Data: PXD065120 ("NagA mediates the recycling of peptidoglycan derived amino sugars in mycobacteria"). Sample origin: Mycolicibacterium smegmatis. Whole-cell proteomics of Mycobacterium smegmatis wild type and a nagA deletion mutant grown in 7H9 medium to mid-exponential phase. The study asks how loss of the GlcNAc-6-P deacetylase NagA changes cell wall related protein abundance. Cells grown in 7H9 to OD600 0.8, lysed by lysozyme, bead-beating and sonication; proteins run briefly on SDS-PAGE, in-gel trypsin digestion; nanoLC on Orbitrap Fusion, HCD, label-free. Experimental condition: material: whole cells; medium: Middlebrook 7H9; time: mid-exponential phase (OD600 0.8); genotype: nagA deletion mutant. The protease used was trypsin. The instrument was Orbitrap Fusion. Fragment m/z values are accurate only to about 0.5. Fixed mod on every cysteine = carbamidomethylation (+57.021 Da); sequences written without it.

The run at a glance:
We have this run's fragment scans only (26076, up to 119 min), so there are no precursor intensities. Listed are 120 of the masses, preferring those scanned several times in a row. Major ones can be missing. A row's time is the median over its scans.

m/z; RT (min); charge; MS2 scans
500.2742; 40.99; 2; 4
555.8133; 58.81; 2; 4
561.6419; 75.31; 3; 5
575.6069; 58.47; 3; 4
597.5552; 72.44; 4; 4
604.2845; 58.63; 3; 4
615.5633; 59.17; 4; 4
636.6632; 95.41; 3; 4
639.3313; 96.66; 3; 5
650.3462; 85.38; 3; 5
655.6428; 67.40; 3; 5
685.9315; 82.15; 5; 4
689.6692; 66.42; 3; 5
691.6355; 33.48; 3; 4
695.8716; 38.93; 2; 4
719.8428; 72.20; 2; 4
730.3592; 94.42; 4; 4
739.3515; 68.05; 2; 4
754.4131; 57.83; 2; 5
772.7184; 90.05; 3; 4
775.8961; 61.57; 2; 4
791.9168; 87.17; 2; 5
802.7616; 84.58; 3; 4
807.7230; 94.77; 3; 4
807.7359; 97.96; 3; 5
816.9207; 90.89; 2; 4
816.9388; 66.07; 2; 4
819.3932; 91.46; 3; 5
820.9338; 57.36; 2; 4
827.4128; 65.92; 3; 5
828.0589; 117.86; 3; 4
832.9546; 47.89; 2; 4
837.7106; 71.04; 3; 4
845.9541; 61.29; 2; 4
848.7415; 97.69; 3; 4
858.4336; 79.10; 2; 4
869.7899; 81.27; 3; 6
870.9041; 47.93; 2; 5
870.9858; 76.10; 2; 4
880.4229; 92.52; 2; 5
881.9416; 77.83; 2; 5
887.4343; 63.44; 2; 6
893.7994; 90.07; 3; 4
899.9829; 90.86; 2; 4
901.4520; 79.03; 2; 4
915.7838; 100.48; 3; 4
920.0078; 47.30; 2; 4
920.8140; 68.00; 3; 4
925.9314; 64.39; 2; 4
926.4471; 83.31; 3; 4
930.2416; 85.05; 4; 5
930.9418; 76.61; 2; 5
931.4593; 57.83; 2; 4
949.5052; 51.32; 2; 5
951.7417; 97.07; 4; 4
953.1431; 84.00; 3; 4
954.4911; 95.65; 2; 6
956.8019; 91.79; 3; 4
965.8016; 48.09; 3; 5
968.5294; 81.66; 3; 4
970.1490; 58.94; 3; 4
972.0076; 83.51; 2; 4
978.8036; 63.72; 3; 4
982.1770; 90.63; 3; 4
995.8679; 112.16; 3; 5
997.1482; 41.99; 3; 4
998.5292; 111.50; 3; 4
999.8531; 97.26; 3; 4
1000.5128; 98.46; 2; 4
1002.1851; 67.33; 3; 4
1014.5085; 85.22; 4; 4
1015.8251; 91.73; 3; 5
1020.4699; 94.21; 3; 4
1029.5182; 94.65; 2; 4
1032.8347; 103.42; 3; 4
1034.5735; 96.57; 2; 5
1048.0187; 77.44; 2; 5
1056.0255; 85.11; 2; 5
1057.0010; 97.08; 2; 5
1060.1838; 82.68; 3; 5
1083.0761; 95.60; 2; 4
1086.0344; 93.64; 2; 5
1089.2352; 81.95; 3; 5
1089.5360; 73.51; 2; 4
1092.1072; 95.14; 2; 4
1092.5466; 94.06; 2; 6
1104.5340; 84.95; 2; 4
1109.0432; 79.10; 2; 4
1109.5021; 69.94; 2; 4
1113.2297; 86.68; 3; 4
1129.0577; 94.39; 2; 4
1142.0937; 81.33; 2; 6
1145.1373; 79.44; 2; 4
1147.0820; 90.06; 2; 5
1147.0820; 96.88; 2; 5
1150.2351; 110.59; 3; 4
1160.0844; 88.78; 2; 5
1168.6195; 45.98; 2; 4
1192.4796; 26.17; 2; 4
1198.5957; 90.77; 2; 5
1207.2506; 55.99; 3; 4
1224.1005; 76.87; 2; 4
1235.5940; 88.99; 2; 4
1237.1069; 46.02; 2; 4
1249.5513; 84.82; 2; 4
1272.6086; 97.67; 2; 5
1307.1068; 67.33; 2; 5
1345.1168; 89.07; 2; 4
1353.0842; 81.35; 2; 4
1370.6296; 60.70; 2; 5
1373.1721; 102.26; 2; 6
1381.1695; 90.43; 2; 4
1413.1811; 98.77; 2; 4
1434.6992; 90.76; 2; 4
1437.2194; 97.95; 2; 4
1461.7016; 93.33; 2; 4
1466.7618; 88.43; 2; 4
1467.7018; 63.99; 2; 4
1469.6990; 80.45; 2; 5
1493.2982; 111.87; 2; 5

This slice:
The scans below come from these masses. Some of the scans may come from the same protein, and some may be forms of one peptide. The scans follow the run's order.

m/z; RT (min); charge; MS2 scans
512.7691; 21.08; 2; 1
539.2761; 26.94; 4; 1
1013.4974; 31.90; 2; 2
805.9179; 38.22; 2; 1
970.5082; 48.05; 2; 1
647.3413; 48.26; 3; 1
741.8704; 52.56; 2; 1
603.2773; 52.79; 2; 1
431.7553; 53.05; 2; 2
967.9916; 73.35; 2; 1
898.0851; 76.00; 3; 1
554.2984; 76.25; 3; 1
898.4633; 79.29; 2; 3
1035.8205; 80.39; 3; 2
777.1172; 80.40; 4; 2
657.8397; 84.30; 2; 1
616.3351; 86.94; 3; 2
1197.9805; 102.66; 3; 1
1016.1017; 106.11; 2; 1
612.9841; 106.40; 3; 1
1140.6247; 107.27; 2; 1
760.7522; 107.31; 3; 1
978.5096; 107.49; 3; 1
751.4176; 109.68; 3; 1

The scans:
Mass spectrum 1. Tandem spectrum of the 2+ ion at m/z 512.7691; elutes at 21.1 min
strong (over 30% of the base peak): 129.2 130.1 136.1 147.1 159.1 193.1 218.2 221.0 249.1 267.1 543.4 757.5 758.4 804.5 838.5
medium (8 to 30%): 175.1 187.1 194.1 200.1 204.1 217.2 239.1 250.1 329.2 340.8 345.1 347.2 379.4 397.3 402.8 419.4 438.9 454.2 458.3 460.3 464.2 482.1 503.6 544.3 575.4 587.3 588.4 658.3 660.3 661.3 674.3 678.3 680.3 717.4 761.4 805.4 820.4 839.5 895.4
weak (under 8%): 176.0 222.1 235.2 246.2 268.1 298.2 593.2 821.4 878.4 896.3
Top hit: GYSEKIEAK
Match probability: 0.99
From: 3-hydroxyacyl-CoA dehydrogenase (MSMEG_5720, A0R465)
Annotation: 147.1 -> y1 | 218.2 -> y2 | 347.2 -> y3 | 460.3 -> y4 | 588.4 -> y5 | 717.4 -> y6 | 804.5 -> y7 | 402.8 -> y7²⁺ | 221.0 -> b2 | 678.3 -> b6 | 878.4 -> b8 | 129.2 -> y1-H2O | 200.1 -> y2-H2O | 329.2 -> y3-H2O | 660.3 -> b6-H2O | 193.1 -> a2 | 136.1 -> Y immonium | 805.4 -> y7 iso1

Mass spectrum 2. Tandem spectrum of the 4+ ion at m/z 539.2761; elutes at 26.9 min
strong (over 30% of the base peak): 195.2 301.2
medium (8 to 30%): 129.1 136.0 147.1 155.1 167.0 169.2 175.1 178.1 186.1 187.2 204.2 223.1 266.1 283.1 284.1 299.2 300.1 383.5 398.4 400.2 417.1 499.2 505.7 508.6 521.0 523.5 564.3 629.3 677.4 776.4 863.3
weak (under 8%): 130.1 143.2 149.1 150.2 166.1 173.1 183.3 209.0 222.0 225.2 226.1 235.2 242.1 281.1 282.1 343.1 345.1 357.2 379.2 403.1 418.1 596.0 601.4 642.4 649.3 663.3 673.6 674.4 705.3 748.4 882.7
Top hit: KAAEATGATYEPHPAEAVVNK
Match probability: 0.90
From: 3-hydroxyacyl-CoA dehydrogenase (MSMEG_5720, A0R465)
Annotation: 147.1 -> y1 | 677.4 -> y12²⁺ | 400.2 -> b4 | 629.3 -> b7 | 748.4 -> b15²⁺ | 129.1 -> y1-H2O | 642.4 -> y6-NH3 | 136.0 -> Y immonium

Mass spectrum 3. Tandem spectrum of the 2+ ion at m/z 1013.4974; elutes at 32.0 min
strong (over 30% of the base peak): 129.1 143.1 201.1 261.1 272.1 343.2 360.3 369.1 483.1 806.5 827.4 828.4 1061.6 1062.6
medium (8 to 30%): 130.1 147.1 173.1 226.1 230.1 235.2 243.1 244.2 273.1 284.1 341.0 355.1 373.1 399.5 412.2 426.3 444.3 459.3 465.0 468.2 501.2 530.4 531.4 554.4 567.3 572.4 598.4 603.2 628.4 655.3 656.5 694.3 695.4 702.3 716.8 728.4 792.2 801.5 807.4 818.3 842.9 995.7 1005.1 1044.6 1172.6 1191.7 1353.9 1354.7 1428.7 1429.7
Relative to scan 2, the neutral mass is about 128.10 Da lighter. Shared peaks include scan 2's y1. Shifted by that mass: scan 2's b4 to 272.1 (b3 here), b7 to 501.2 (b6 here).
Top hit: AAEATGATYEPHPAEAVVNK
Match probability: 0.99
From: 3-hydroxyacyl-CoA dehydrogenase (MSMEG_5720, A0R465)
Annotation: 147.1 -> y1 | 261.1 -> y2 | 360.3 -> y3 | 459.3 -> y4 | 530.4 -> y5 | 827.4 -> y8 | 1061.6 -> y10 | 1353.9 -> y12 | 792.2 -> y15²⁺ | 143.1 -> b2 | 272.1 -> b3 | 343.2 -> b4 | 444.3 -> b5 | 501.2 -> b6 | 572.4 -> b7 | 129.1 -> y1-H2O | 243.1 -> y2-H2O | 1172.6 -> y11-H2O | 426.3 -> b5-H2O | 554.4 -> b7-H2O | 655.3 -> b8-H2O | 244.2 -> a3 or y2-NH3 | 1044.6 -> y10-NH3 or b11-H2O | 828.4 -> y8 iso1 | 1354.7 -> y12 iso1

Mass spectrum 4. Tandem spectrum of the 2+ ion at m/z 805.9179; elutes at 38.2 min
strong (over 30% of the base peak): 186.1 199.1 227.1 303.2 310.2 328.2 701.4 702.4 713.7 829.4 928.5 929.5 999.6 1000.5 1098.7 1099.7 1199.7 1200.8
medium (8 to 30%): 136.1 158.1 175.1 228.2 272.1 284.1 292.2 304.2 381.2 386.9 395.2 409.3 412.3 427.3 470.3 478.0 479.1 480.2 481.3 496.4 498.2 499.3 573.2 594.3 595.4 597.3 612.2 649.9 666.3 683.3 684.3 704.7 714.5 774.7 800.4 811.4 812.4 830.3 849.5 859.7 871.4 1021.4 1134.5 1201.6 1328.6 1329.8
Top hit: ANPETVAVQPWDRK
Match probability: 0.99
From: 3-hydroxyacyl-CoA dehydrogenase (MSMEG_5720, A0R465)
Annotation: 303.2 -> y2 | 701.4 -> y5 | 829.4 -> y6 | 928.5 -> y7 | 999.6 -> y8 | 1098.7 -> y9 | 1199.7 -> y10 | 1328.6 -> y11 | 713.7 -> y12²⁺ | 186.1 -> b2 | 412.3 -> b4 | 612.2 -> b6 | 683.3 -> b7 | 684.3 -> y5-NH3 | 811.4 -> y6-H2O | 812.4 -> y6-NH3 | 395.2 -> b4-NH3 | 594.3 -> b6-H2O | 666.3 -> b7-NH3 | 158.1 -> a2 | 702.4 -> y5 iso1 | 830.3 -> y6 iso1 | 929.5 -> y7 iso1 | 1000.5 -> y8 iso1 | 1329.8 -> y11 iso1

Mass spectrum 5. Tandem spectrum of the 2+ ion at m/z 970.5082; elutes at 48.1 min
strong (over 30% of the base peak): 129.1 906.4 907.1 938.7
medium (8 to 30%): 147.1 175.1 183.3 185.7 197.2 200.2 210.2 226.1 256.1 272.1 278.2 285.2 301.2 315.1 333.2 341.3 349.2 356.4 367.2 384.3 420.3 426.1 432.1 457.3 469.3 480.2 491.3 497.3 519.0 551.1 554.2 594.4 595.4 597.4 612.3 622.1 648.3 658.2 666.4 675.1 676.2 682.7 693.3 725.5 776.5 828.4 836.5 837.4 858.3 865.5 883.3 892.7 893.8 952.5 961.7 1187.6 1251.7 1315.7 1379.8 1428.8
Top hit: KVGVLGAGM[Oxidation]M[Oxidation]GAGIAYVSAR
Match probability: 0.99
From: 3-hydroxyacyl-CoA dehydrogenase (MSMEG_5720, A0R465)
Annotation: 175.1 -> y1 | 333.2 -> y3 | 432.1 -> y4 | 666.4 -> y6 | 836.5 -> y8 | 1315.7 -> y13 | 828.4 -> y17²⁺ | 906.4 -> y19²⁺ | 285.2 -> b3 | 384.3 -> b4 | 497.3 -> b5 | 554.2 -> b6 | 682.7 -> b8 | 315.1 -> y3-H2O | 648.3 -> y6-H2O | 210.2 -> b2-H2O | 367.2 -> b4-NH3 | 200.2 -> a2 | 356.4 -> a4 | 469.3 -> a5 | 597.4 -> a7 | 961.7 -> prec-H2O²⁺ | 837.4 -> y8 iso1

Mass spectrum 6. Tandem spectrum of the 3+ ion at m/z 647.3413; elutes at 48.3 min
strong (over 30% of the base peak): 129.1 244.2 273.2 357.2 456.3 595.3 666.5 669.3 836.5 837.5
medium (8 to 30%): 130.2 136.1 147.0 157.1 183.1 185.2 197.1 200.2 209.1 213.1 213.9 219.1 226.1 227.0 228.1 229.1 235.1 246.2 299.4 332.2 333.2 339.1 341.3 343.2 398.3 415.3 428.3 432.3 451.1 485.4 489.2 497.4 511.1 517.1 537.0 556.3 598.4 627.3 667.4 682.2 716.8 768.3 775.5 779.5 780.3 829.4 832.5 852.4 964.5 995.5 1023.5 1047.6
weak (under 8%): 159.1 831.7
The same neutral mass as scan 5, at another charge and at about the same time. Shared peaks include that scan's b5, y3, y4, y6 and y8.
Top hit: KVGVLGAGM[Oxidation]M[Oxidation]GAGIAYVSAR
Match probability: 0.99
From: 3-hydroxyacyl-CoA dehydrogenase (MSMEG_5720, A0R465)
Annotation: 246.2 -> y2 | 333.2 -> y3 | 432.3 -> y4 | 595.3 -> y5 | 666.5 -> y6 | 779.5 -> y7 | 836.5 -> y8 | 964.5 -> y10 | 556.3 -> y11²⁺ | 497.4 -> b5 | 829.4 -> b9 | 415.3 -> b9²⁺ | 157.1 -> y1-H2O | 200.2 -> a2 | 228.1 -> b2 or y2-H2O | 136.1 -> Y immonium | 667.4 -> y6 iso1 | 837.5 -> y8 iso1

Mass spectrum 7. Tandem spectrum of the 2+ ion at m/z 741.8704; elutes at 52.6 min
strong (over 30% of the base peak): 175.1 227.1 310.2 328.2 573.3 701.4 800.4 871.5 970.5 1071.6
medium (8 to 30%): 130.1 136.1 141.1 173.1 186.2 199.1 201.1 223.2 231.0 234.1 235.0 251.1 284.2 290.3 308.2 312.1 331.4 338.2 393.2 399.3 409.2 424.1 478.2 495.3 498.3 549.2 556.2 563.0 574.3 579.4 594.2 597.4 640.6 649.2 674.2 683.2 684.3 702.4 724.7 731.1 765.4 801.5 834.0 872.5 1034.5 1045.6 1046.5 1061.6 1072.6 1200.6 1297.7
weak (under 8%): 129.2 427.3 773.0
Relative to scan 4, the neutral mass is about 128.10 Da lighter. Recurring here: that scan's b2. Moved by the same mass: scan 4's y2 to 175.1 (y1 here), y5 to 573.3 (y4 here), y6 to 701.4 (y5 here), y7 to 800.4 (y6 here), y8 to 871.5 (y7 here).
Top hit: ANPETVAVQPWDR
Match probability: 0.99
From: 3-hydroxyacyl-CoA dehydrogenase (MSMEG_5720, A0R465)
Annotation: 175.1 -> y1 | 290.3 -> y2 | 573.3 -> y4 | 701.4 -> y5 | 800.4 -> y6 | 871.5 -> y7 | 970.5 -> y8 | 1071.6 -> y9 | 1200.6 -> y10 | 1297.7 -> y11 | 186.2 -> b2 | 427.3 -> y7-H2O²⁺ | 495.3 -> b5-H2O | 765.4 -> b8-NH3 | 574.3 -> y4 iso1 | 702.4 -> y5 iso1 | 801.5 -> y6 iso1 | 872.5 -> y7 iso1 | 1072.6 -> y9 iso1

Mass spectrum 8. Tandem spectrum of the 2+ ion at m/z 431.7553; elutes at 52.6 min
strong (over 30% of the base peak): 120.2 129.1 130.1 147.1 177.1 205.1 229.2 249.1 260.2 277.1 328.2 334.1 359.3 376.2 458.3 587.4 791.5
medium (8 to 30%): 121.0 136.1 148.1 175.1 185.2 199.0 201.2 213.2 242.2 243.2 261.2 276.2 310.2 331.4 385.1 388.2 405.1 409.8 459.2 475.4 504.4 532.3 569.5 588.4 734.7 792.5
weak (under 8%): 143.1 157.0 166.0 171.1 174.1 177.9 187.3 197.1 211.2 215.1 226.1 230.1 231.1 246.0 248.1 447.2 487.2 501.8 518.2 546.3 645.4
Top hit: AGFEVVLK
Match probability: 0.99
From: 3-hydroxyacyl-CoA dehydrogenase (MSMEG_5720, A0R465)
Annotation: 147.1 -> y1 | 260.2 -> y2 | 359.3 -> y3 | 458.3 -> y4 | 587.4 -> y5 | 791.5 -> y7 | 129.1 -> b2 | 276.2 -> b3 | 405.1 -> b4 | 504.4 -> b5 | 242.2 -> y2-H2O | 487.2 -> b5-NH3 | 248.1 -> a3 | 120.2 -> F immonium | 459.2 -> y4 iso1 | 588.4 -> y5 iso1 | 792.5 -> y7 iso1

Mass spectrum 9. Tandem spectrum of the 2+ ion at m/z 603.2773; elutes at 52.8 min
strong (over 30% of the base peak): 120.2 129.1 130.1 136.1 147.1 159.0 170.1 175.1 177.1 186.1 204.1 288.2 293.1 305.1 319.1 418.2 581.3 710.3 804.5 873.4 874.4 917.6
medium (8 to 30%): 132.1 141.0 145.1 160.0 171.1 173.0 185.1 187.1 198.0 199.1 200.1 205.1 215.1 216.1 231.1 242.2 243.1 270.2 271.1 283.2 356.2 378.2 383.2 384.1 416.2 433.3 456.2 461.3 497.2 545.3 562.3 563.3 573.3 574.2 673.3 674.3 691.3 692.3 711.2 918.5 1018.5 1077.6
Top hit: GAGFYEYVDGK
Match probability: 0.99
From: 3-hydroxyacyl-CoA dehydrogenase (MSMEG_5720, A0R465)
Annotation: 147.1 -> y1 | 204.1 -> y2 | 319.1 -> y3 | 418.2 -> y4 | 581.3 -> y5 | 710.3 -> y6 | 873.4 -> y7 | 1077.6 -> y9 | 129.1 -> b2 | 186.1 -> b3 | 692.3 -> y6-H2O | 305.1 -> a4 | 120.2 -> F immonium | 136.1 -> Y immonium | 711.2 -> y6 iso1 | 874.4 -> y7 iso1

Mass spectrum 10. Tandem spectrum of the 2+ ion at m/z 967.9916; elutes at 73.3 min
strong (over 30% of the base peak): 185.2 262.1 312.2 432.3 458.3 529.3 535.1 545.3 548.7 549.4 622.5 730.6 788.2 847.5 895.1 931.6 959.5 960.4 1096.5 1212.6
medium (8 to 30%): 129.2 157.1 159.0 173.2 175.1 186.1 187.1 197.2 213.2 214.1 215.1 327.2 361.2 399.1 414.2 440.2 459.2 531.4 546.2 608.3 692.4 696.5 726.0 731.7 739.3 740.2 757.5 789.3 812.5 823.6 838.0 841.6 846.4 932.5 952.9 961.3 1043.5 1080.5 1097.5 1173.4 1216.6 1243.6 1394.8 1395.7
Top hit: RQEDFIGIHFFSPVDK
Match probability: 0.99
From: 3-hydroxyacyl-CoA dehydrogenase (MSMEG_5720, A0R465)
Annotation: 262.1 -> y2 | 361.2 -> y3 | 458.3 -> y4 | 545.3 -> y5 | 692.4 -> y6 | 414.2 -> b3 | 529.3 -> b4 | 846.4 -> b7 | 1096.5 -> b9 | 548.7 -> b9²⁺ | 1243.6 -> b10 | 622.5 -> b10²⁺ | 895.1 -> b15²⁺ | 440.2 -> y4-H2O | 129.2 -> a1 or y1-H2O | 459.2 -> y4 iso1 | 546.2 -> y5 iso1 | 1097.5 -> b9 iso1

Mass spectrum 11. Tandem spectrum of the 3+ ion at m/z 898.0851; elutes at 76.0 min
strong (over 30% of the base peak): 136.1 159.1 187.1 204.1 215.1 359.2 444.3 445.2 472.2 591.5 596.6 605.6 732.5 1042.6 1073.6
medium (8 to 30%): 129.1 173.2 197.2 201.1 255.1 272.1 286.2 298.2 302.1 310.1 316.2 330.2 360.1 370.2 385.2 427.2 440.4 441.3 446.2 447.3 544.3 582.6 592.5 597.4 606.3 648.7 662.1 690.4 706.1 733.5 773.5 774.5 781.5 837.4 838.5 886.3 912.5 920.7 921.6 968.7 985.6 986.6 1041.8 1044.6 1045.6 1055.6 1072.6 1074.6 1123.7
Top hit: DADGIVTLTLDDPTGSANVM[Oxidation]NEHYK
Match probability: 0.90
From: 3-hydroxyacyl-CoA dehydrogenase (MSMEG_5720, A0R465)
Annotation: 310.1 -> y2 | 447.3 -> y3 | 690.4 -> y5 | 837.4 -> y6 | 732.5 -> y13²⁺ | 187.1 -> b2 | 302.1 -> b3 | 359.2 -> b4 | 472.2 -> b5 | 1123.7 -> b22²⁺ | 129.1 -> y1-H2O | 838.5 -> y15-H2O²⁺ | 159.1 -> a2 | 136.1 -> Y immonium | 360.1 -> b4 iso1

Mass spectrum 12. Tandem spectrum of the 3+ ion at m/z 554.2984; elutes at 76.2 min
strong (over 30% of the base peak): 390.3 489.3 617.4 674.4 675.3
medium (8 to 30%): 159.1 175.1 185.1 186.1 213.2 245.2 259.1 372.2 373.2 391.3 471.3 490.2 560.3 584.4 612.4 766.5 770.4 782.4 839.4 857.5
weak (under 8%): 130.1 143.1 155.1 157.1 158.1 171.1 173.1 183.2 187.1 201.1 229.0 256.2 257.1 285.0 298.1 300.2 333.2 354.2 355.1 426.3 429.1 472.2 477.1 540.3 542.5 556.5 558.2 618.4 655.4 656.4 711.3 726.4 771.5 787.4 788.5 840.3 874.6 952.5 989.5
Top hit: RVGLWPGLADTFGSGK
Match probability: 0.99
From: 3-hydroxyacyl-CoA dehydrogenase (MSMEG_5720, A0R465)
Annotation: 711.3 -> y7 | 782.4 -> y8 | 952.5 -> y10 | 674.4 -> y13²⁺ | 256.2 -> b2 | 426.3 -> b4 | 612.4 -> b5 | 766.5 -> b7 | 130.1 -> y1-NH3 | 159.1 -> W immonium

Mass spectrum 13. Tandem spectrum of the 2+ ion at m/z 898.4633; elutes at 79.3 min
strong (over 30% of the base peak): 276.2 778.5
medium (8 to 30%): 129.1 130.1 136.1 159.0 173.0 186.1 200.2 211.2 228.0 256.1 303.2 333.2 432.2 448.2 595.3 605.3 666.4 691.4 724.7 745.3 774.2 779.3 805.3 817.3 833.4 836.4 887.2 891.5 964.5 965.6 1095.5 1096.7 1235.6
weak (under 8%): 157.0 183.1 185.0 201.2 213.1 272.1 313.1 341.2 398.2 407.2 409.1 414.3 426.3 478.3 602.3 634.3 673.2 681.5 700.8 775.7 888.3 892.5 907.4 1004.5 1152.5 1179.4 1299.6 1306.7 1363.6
Relative to scan 5, this peptide measures about 144.09 Da lighter. Shared peaks include scan 5's y3, y4, y6 and y8.
Top hit: VGVLGAGM[Oxidation]MGAGIAYVSAR
Match probability: 0.95
Close rivals: VGVLGAGMM[Oxidation]GAGIAYVSAR (0.05)
Positional isomers that this scan does not fully resolve.
From: 3-hydroxyacyl-CoA dehydrogenase (MSMEG_5720, A0R465)
Annotation (first sequence): 333.2 -> y3 | 432.2 -> y4 | 595.3 -> y5 | 666.4 -> y6 | 836.4 -> y8 | 907.4 -> y9 | 964.5 -> y10 | 1095.5 -> y11 | 1299.6 -> y13 | 256.1 -> b3 | 426.3 -> b5 | 414.3 -> y4-H2O | 129.1 -> a2 | 341.2 -> a4 | 398.2 -> a5 | 673.2 -> a8 | 228.0 -> a3 or y2-H2O | 136.1 -> Y immonium | 965.6 -> y10 iso1

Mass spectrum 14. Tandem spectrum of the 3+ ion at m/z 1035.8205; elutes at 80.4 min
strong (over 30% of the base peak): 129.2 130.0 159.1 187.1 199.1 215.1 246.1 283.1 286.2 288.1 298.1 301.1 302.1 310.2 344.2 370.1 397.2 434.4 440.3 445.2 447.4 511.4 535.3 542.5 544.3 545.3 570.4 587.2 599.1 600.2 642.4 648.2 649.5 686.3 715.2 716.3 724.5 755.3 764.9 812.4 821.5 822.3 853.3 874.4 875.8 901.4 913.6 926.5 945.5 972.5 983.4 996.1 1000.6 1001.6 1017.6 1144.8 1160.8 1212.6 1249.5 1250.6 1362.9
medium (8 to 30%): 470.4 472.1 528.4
Top hit: WDKDADGIVTLTLDDPTGSANVMNEHYK
Match probability: 0.90
From: 3-hydroxyacyl-CoA dehydrogenase (MSMEG_5720, A0R465)
Annotation: 310.2 -> y2 | 447.4 -> y3 | 821.5 -> y6 | 1249.5 -> y11 | 302.1 -> b2 | 545.3 -> b4 | 901.4 -> b8 | 1000.6 -> b9 | 715.2 -> b13²⁺ | 129.2 -> y1-H2O | 528.4 -> b4-NH3 | 159.1 -> W immonium | 1001.6 -> b9 iso1

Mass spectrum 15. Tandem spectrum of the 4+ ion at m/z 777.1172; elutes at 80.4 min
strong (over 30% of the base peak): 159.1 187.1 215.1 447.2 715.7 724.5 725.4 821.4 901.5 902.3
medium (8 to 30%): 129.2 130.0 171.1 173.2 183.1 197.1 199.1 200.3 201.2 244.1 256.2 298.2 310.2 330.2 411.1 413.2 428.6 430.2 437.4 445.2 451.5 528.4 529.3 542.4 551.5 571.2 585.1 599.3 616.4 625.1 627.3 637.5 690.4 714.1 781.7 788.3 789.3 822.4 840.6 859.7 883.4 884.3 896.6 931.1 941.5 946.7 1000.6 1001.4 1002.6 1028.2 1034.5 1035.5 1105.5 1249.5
The same neutral mass as scan 14, at another charge and at about the same time. Recurring here: scan 14's b8, b9, y2, y3, y6 and y11.
Top hit: WDKDADGIVTLTLDDPTGSANVMNEHYK
Match probability: 0.99
From: 3-hydroxyacyl-CoA dehydrogenase (MSMEG_5720, A0R465)
Annotation: 310.2 -> y2 | 447.2 -> y3 | 690.4 -> y5 | 821.4 -> y6 | 1034.5 -> y8 | 1105.5 -> y9 | 1249.5 -> y11 | 724.5 -> y13²⁺ | 946.7 -> y17²⁺ | 430.2 -> b3 | 616.4 -> b5 | 788.3 -> b7 | 901.5 -> b8 | 451.5 -> b8²⁺ | 1000.6 -> b9 | 551.5 -> b10²⁺ | 129.2 -> y1-H2O | 413.2 -> b3-NH3 | 599.3 -> b5-NH3 | 883.4 -> b8-H2O | 159.1 -> W immonium | 789.3 -> b7 iso1 | 822.4 -> y6 iso1 | 902.3 -> b8 iso1 | 1035.5 -> y8 iso1

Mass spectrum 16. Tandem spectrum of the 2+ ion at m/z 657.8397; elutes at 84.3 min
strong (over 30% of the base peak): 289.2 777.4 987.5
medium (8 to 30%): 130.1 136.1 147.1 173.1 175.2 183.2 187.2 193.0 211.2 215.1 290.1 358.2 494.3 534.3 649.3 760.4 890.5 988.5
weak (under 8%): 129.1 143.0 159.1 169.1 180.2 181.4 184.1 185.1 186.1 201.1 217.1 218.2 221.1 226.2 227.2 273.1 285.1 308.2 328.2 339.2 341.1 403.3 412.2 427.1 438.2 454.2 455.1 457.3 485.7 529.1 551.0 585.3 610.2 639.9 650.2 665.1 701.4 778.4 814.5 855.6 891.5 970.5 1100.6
Top hit: VDIPLQDMIDR
Match probability: 0.99
From: 3-hydroxyacyl-CoA dehydrogenase (MSMEG_5720, A0R465)
Annotation: 175.2 -> y1 | 290.1 -> y2 | 403.3 -> y3 | 534.3 -> y4 | 649.3 -> y5 | 777.4 -> y6 | 890.5 -> y7 | 987.5 -> y8 | 494.3 -> y8²⁺ | 1100.6 -> y9 | 551.0 -> y9²⁺ | 215.1 -> b2 | 328.2 -> b3 | 273.1 -> y2-NH3 | 760.4 -> y6-NH3 | 970.5 -> y8-NH3 | 187.2 -> a2 | 650.2 -> y5 iso1 | 778.4 -> y6 iso1 | 891.5 -> y7 iso1 | 988.5 -> y8 iso1

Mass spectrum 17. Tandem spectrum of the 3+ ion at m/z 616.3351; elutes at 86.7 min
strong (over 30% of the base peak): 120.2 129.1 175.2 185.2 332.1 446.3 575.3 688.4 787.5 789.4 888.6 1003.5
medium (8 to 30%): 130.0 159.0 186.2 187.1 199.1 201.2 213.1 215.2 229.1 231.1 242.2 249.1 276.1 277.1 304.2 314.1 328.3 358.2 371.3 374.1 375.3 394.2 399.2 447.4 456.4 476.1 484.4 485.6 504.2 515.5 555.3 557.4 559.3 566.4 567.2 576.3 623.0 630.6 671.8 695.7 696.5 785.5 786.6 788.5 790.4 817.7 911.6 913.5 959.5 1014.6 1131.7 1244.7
Compared with scan 8, the neutral mass is about 984.49 Da heavier. Shared peaks include that scan's b2, b3 and b5. Shifted by that mass: scan 8's y1 to 1131.7 (y10 here), y2 to 1244.7 (y11 here).
Top hit: AGFEVVLKDVTLEAAER
Match probability: 0.99
From: 3-hydroxyacyl-CoA dehydrogenase (MSMEG_5720, A0R465)
Annotation: 175.2 -> y1 | 304.2 -> y2 | 375.3 -> y3 | 446.3 -> y4 | 575.3 -> y5 | 688.4 -> y6 | 789.4 -> y7 | 1003.5 -> y9 | 1131.7 -> y10 | 566.4 -> y10²⁺ | 1244.7 -> y11 | 623.0 -> y11²⁺ | 888.6 -> y16²⁺ | 129.1 -> b2 | 276.1 -> b3 | 504.2 -> b5 | 959.5 -> b9 | 358.2 -> y3-NH3 | 120.2 -> F immonium | 447.4 -> y4 iso1 | 576.3 -> y5 iso1 | 790.4 -> y7 iso1

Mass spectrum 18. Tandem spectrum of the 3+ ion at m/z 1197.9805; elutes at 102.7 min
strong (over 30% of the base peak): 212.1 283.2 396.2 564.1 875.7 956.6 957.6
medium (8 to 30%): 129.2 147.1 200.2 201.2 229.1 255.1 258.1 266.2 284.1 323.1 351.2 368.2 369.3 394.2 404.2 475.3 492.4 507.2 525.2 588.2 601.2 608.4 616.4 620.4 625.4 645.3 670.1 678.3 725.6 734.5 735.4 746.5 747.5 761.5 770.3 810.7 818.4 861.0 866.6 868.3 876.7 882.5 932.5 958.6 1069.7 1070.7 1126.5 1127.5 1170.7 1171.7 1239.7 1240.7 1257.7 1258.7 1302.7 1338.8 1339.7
Top hit: HKVFQEIEDIVEPNAILGSNTSTLPITGLATGVK
Match probability: 0.99
From: 3-hydroxyacyl-CoA dehydrogenase (MSMEG_5720, A0R465)
Annotation: 147.1 -> y1 | 404.2 -> y4 | 475.3 -> y5 | 588.2 -> y6 | 645.3 -> y7 | 746.5 -> y8 | 956.6 -> y10 | 1069.7 -> y11 | 1170.7 -> y12 | 1257.7 -> y13 | 266.2 -> b2 | 882.5 -> b7 | 1126.5 -> b9 | 564.1 -> b9²⁺ | 620.4 -> b10²⁺ | 1338.8 -> b11 | 670.1 -> b11²⁺ | 734.5 -> b12²⁺ | 875.7 -> b15²⁺ | 229.1 -> y2-NH3 | 1239.7 -> b10 or y13-H2O | 1070.7 -> y11 iso1 | 1258.7 -> y13 iso1 | 1339.7 -> b11 iso1

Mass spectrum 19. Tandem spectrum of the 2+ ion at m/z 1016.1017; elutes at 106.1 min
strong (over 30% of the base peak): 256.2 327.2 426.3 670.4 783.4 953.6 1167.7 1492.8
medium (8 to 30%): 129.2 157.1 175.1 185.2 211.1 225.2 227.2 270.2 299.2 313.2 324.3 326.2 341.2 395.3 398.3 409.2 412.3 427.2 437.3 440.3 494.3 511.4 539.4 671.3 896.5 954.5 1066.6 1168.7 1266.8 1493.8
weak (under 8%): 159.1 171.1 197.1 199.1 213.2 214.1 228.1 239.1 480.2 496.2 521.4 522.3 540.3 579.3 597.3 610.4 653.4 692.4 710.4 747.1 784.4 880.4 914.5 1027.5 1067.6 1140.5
Top hit: GVVIGLPEVTLGLLPGGGGVAR
Match probability: 0.99
From: 3-hydroxyacyl-CoA dehydrogenase (MSMEG_5720, A0R465)
Annotation: 175.1 -> y1 | 670.4 -> y8 | 783.4 -> y9 | 896.5 -> y10 | 953.6 -> y11 | 1066.6 -> y12 | 1167.7 -> y13 | 1266.8 -> y14 | 1492.8 -> y16 | 747.1 -> y16²⁺ | 157.1 -> b2 | 256.2 -> b3 | 426.3 -> b5 | 539.4 -> b6 | 327.2 -> y3-H2O | 653.4 -> y8-NH3 | 239.1 -> b3-NH3 | 409.2 -> b5-NH3 | 521.4 -> b6-H2O | 522.3 -> b6-NH3 | 129.2 -> a2 | 341.2 -> a4 | 398.3 -> a5 | 511.4 -> a6 | 427.2 -> b5 iso1 | 540.3 -> b6 iso1 | 671.3 -> y8 iso1 | 784.4 -> y9 iso1 | 954.5 -> y11 iso1 | 1067.6 -> y12 iso1 | 1168.7 -> y13 iso1 | 1493.8 -> y16 iso1

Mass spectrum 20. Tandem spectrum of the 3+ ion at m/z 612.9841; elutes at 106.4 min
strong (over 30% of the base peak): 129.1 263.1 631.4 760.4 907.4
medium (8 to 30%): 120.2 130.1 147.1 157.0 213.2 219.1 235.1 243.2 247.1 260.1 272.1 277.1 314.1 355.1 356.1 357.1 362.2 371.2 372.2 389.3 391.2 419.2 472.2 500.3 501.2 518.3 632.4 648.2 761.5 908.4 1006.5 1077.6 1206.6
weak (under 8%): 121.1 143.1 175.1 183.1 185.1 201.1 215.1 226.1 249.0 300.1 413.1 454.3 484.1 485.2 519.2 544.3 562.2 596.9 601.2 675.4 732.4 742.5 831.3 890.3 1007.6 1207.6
Top hit: GVDFVIEAVFENQELK
Match probability: 0.99
From: 3-hydroxyacyl-CoA dehydrogenase (MSMEG_5720, A0R465)
Annotation: 147.1 -> y1 | 260.1 -> y2 | 389.3 -> y3 | 907.4 -> y7 | 454.3 -> y7²⁺ | 1006.5 -> y8 | 157.0 -> b2 | 272.1 -> b3 | 419.2 -> b4 | 518.3 -> b5 | 243.2 -> y2-NH3 | 371.2 -> y3-H2O | 391.2 -> a4 | 732.4 -> a7 | 129.1 -> a2 or y1-H2O | 500.3 -> b5-H2O or y4-NH3 | 631.4 -> y5 or b6 | 760.4 -> y6 or b7 | 1077.6 -> y9 or b10 | 1206.6 -> y10 or b11 | 120.2 -> F immonium | 908.4 -> y7 iso1 | 1007.6 -> y8 iso1

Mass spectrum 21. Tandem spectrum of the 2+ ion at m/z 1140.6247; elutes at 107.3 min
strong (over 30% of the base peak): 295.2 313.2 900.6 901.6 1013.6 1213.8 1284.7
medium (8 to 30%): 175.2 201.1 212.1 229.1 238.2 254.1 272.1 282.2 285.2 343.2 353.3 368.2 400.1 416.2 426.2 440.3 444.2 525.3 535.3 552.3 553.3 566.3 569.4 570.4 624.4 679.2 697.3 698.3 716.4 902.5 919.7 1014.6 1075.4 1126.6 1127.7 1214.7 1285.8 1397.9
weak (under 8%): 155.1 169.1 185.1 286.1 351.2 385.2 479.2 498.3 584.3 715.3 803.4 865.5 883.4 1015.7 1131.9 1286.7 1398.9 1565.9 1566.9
Top hit: MPGGTPSSPALASILPSFPALLR
Match probability: 0.99
From: 3-hydroxyacyl-CoA dehydrogenase (MSMEG_5720, A0R465)
Annotation: 175.2 -> y1 | 569.4 -> y5 | 716.4 -> y6 | 803.4 -> y7 | 900.6 -> y8 | 1013.6 -> y9 | 1126.6 -> y10 | 1213.8 -> y11 | 1284.7 -> y12 | 1397.9 -> y13 | 1565.9 -> y15 | 1075.4 -> y22²⁺ | 229.1 -> b2 | 286.1 -> b3 | 343.2 -> b4 | 444.2 -> b5 | 715.3 -> b8 | 883.4 -> b10 | 552.3 -> y5-NH3 | 426.2 -> b5-H2O | 697.3 -> b8-H2O | 865.5 -> b10-H2O | 201.1 -> a2 | 416.2 -> a5 | 570.4 -> y5 iso1 | 901.6 -> y8 iso1 | 1014.6 -> y9 iso1 | 1127.7 -> y10 iso1 | 1214.7 -> y11 iso1 | 1285.8 -> y12 iso1 | 1398.9 -> y13 iso1 | 1566.9 -> y15 iso1

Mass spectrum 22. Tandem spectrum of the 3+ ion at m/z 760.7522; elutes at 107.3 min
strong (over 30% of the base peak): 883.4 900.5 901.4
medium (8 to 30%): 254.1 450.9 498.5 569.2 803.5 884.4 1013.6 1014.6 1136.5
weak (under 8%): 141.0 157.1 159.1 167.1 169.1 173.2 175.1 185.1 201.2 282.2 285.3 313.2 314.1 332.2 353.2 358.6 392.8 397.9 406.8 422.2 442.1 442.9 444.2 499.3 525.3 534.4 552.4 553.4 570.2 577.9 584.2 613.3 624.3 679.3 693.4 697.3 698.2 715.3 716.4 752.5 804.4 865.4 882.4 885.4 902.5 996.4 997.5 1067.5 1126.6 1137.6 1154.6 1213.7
The same neutral mass as scan 21, in a different charge state and at about the same time. Recurring here: that scan's b10, y1, y6, y7, y8, y9, y10 and y11.
Top hit: MPGGTPSSPALASILPSFPALLR
Match probability: 0.99
From: 3-hydroxyacyl-CoA dehydrogenase (MSMEG_5720, A0R465)
Annotation: 175.1 -> y1 | 285.3 -> y5²⁺ | 716.4 -> y6 | 803.5 -> y7 | 900.5 -> y8 | 450.9 -> y8²⁺ | 1013.6 -> y9 | 1126.6 -> y10 | 1213.7 -> y11 | 444.2 -> b5 | 715.3 -> b8 | 883.4 -> b10 | 996.4 -> b11 | 1067.5 -> b12 | 534.4 -> b12²⁺ | 1154.6 -> b13 | 577.9 -> b13²⁺ | 157.1 -> y1-H2O | 552.4 -> y5-NH3 | 882.4 -> y8-H2O | 697.3 -> b8-H2O | 865.4 -> b10-H2O | 525.3 -> b12-H2O²⁺ | 1136.5 -> b13-H2O | 498.5 -> b11²⁺ or y9-H2O²⁺ | 698.2 -> b8-H2O iso1 | 804.4 -> y7 iso1 | 884.4 -> b10 iso1 | 901.4 -> y8 iso1 | 997.5 -> b11 iso1 | 1014.6 -> y9 iso1 | 1137.6 -> b13-H2O iso1

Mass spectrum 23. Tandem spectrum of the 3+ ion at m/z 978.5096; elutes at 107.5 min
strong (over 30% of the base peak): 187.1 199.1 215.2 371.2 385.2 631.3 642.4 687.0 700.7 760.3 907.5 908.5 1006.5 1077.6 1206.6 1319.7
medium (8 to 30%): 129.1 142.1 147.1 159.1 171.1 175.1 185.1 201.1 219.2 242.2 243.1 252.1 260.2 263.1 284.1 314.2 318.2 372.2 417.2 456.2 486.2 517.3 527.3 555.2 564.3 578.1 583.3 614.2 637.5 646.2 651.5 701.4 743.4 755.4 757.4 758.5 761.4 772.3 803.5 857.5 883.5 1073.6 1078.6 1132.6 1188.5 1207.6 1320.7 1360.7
Against scan 20, this peptide measures about 1096.58 Da heavier. The peaks in common include scan 20's y1, y2, y7 and y8.
Top hit: ITPTADAADLKGVDFVIEAVFENQELK
Match probability: 0.99
From: 3-hydroxyacyl-CoA dehydrogenase (MSMEG_5720, A0R465)
Annotation: 147.1 -> y1 | 260.2 -> y2 | 517.3 -> y4 | 631.3 -> y5 | 760.3 -> y6 | 907.5 -> y7 | 1006.5 -> y8 | 1077.6 -> y9 | 1206.6 -> y10 | 1319.7 -> y11 | 1132.6 -> y20²⁺ | 1360.7 -> y25²⁺ | 215.2 -> b2 | 578.1 -> b12²⁺ | 129.1 -> y1-H2O | 242.2 -> y2-H2O | 243.1 -> y2-NH3 | 743.4 -> y6-NH3 | 1188.5 -> y10-H2O | 187.1 -> a2 | 284.1 -> a3 | 371.2 -> y3-H2O or b8²⁺ | 761.4 -> y6 iso1 | 908.5 -> y7 iso1 | 1078.6 -> y9 iso1 | 1207.6 -> y10 iso1 | 1320.7 -> y11 iso1

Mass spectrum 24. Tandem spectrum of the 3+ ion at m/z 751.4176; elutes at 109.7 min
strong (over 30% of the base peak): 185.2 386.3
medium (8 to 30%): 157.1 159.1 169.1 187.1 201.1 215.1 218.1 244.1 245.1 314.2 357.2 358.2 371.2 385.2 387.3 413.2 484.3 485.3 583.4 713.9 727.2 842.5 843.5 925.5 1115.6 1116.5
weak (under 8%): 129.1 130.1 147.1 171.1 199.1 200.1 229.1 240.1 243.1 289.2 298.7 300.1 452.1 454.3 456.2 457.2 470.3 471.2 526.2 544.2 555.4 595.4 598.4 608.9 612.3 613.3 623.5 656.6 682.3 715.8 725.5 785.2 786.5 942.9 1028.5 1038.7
Top hit: ALEVGLVDQLVSSVDELVPAAK
Match probability: 0.99
From: 3-hydroxyacyl-CoA dehydrogenase (MSMEG_5720, A0R465)
Annotation: 147.1 -> y1 | 218.1 -> y2 | 289.2 -> y3 | 386.3 -> y4 | 485.3 -> y5 | 243.1 -> y5²⁺ | 598.4 -> y6 | 842.5 -> y8 | 1028.5 -> y10 | 1115.6 -> y11 | 185.2 -> b2 | 314.2 -> b3 | 413.2 -> b4 | 470.3 -> b5 | 583.4 -> b6 | 682.3 -> b7 | 925.5 -> b9 | 1038.7 -> b10 | 656.6 -> b13²⁺ | 129.1 -> y1-H2O | 200.1 -> y2-H2O | 201.1 -> y2-NH3 | 157.1 -> a2 | 555.4 -> a6 | 387.3 -> y4 iso1 | 843.5 -> y8 iso1

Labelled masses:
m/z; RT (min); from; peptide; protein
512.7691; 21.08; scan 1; GYSEKIEAK; 3-hydroxyacyl-CoA dehydrogenase (A0R465)
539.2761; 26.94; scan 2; KAAEATGATYEPHPAEAVVNK; 3-hydroxyacyl-CoA dehydrogenase (A0R465)
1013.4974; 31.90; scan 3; AAEATGATYEPHPAEAVVNK; 3-hydroxyacyl-CoA dehydrogenase (A0R465)
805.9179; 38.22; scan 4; ANPETVAVQPWDRK; 3-hydroxyacyl-CoA dehydrogenase (A0R465)
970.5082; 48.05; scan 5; KVGVLGAGM[Oxidation]M[Oxidation]GAGIAYVSAR; 3-hydroxyacyl-CoA dehydrogenase (A0R465)
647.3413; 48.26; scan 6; KVGVLGAGM[Oxidation]M[Oxidation]GAGIAYVSAR; 3-hydroxyacyl-CoA dehydrogenase (A0R465)
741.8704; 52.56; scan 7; ANPETVAVQPWDR; 3-hydroxyacyl-CoA dehydrogenase (A0R465)
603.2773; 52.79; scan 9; GAGFYEYVDGK; 3-hydroxyacyl-CoA dehydrogenase (A0R465)
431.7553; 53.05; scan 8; AGFEVVLK; 3-hydroxyacyl-CoA dehydrogenase (A0R465)
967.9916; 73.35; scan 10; RQEDFIGIHFFSPVDK; 3-hydroxyacyl-CoA dehydrogenase (A0R465)
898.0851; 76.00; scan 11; DADGIVTLTLDDPTGSANVM[Oxidation]NEHYK; 3-hydroxyacyl-CoA dehydrogenase (A0R465)
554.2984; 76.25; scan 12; RVGLWPGLADTFGSGK; 3-hydroxyacyl-CoA dehydrogenase (A0R465)
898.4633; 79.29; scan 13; VGVLGAGM[Oxidation]MGAGIAYVSAR (site uncertain); 3-hydroxyacyl-CoA dehydrogenase (A0R465)
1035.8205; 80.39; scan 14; WDKDADGIVTLTLDDPTGSANVMNEHYK; 3-hydroxyacyl-CoA dehydrogenase (A0R465)
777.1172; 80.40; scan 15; WDKDADGIVTLTLDDPTGSANVMNEHYK; 3-hydroxyacyl-CoA dehydrogenase (A0R465)
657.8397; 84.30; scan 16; VDIPLQDMIDR; 3-hydroxyacyl-CoA dehydrogenase (A0R465)
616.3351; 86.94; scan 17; AGFEVVLKDVTLEAAER; 3-hydroxyacyl-CoA dehydrogenase (A0R465)
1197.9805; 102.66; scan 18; HKVFQEIEDIVEPNAILGSNTSTLPITGLATGVK; 3-hydroxyacyl-CoA dehydrogenase (A0R465)
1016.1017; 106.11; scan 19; GVVIGLPEVTLGLLPGGGGVAR; 3-hydroxyacyl-CoA dehydrogenase (A0R465)
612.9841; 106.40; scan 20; GVDFVIEAVFENQELK; 3-hydroxyacyl-CoA dehydrogenase (A0R465)
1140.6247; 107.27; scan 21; MPGGTPSSPALASILPSFPALLR; 3-hydroxyacyl-CoA dehydrogenase (A0R465)
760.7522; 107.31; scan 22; MPGGTPSSPALASILPSFPALLR; 3-hydroxyacyl-CoA dehydrogenase (A0R465)
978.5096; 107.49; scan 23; ITPTADAADLKGVDFVIEAVFENQELK; 3-hydroxyacyl-CoA dehydrogenase (A0R465)
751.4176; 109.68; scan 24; ALEVGLVDQLVSSVDELVPAAK; 3-hydroxyacyl-CoA dehydrogenase (A0R465)

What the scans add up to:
- Scans 1, 2, 3, 4, 5, 6, 7, 8, 9, 10, 11, 12, 13, 14, 15, 16, 17, 18, 19, 20, 21, 22, 23 and 24: 21 peptides of 3-hydroxyacyl-CoA dehydrogenase (MSMEG_5720, A0R465). These scans cover residues 8-35, 134-155, 181-202, 211-224, 228-250, 327-363, 366-374, 393-469, 569-589 and 601-638 of its 720 residues.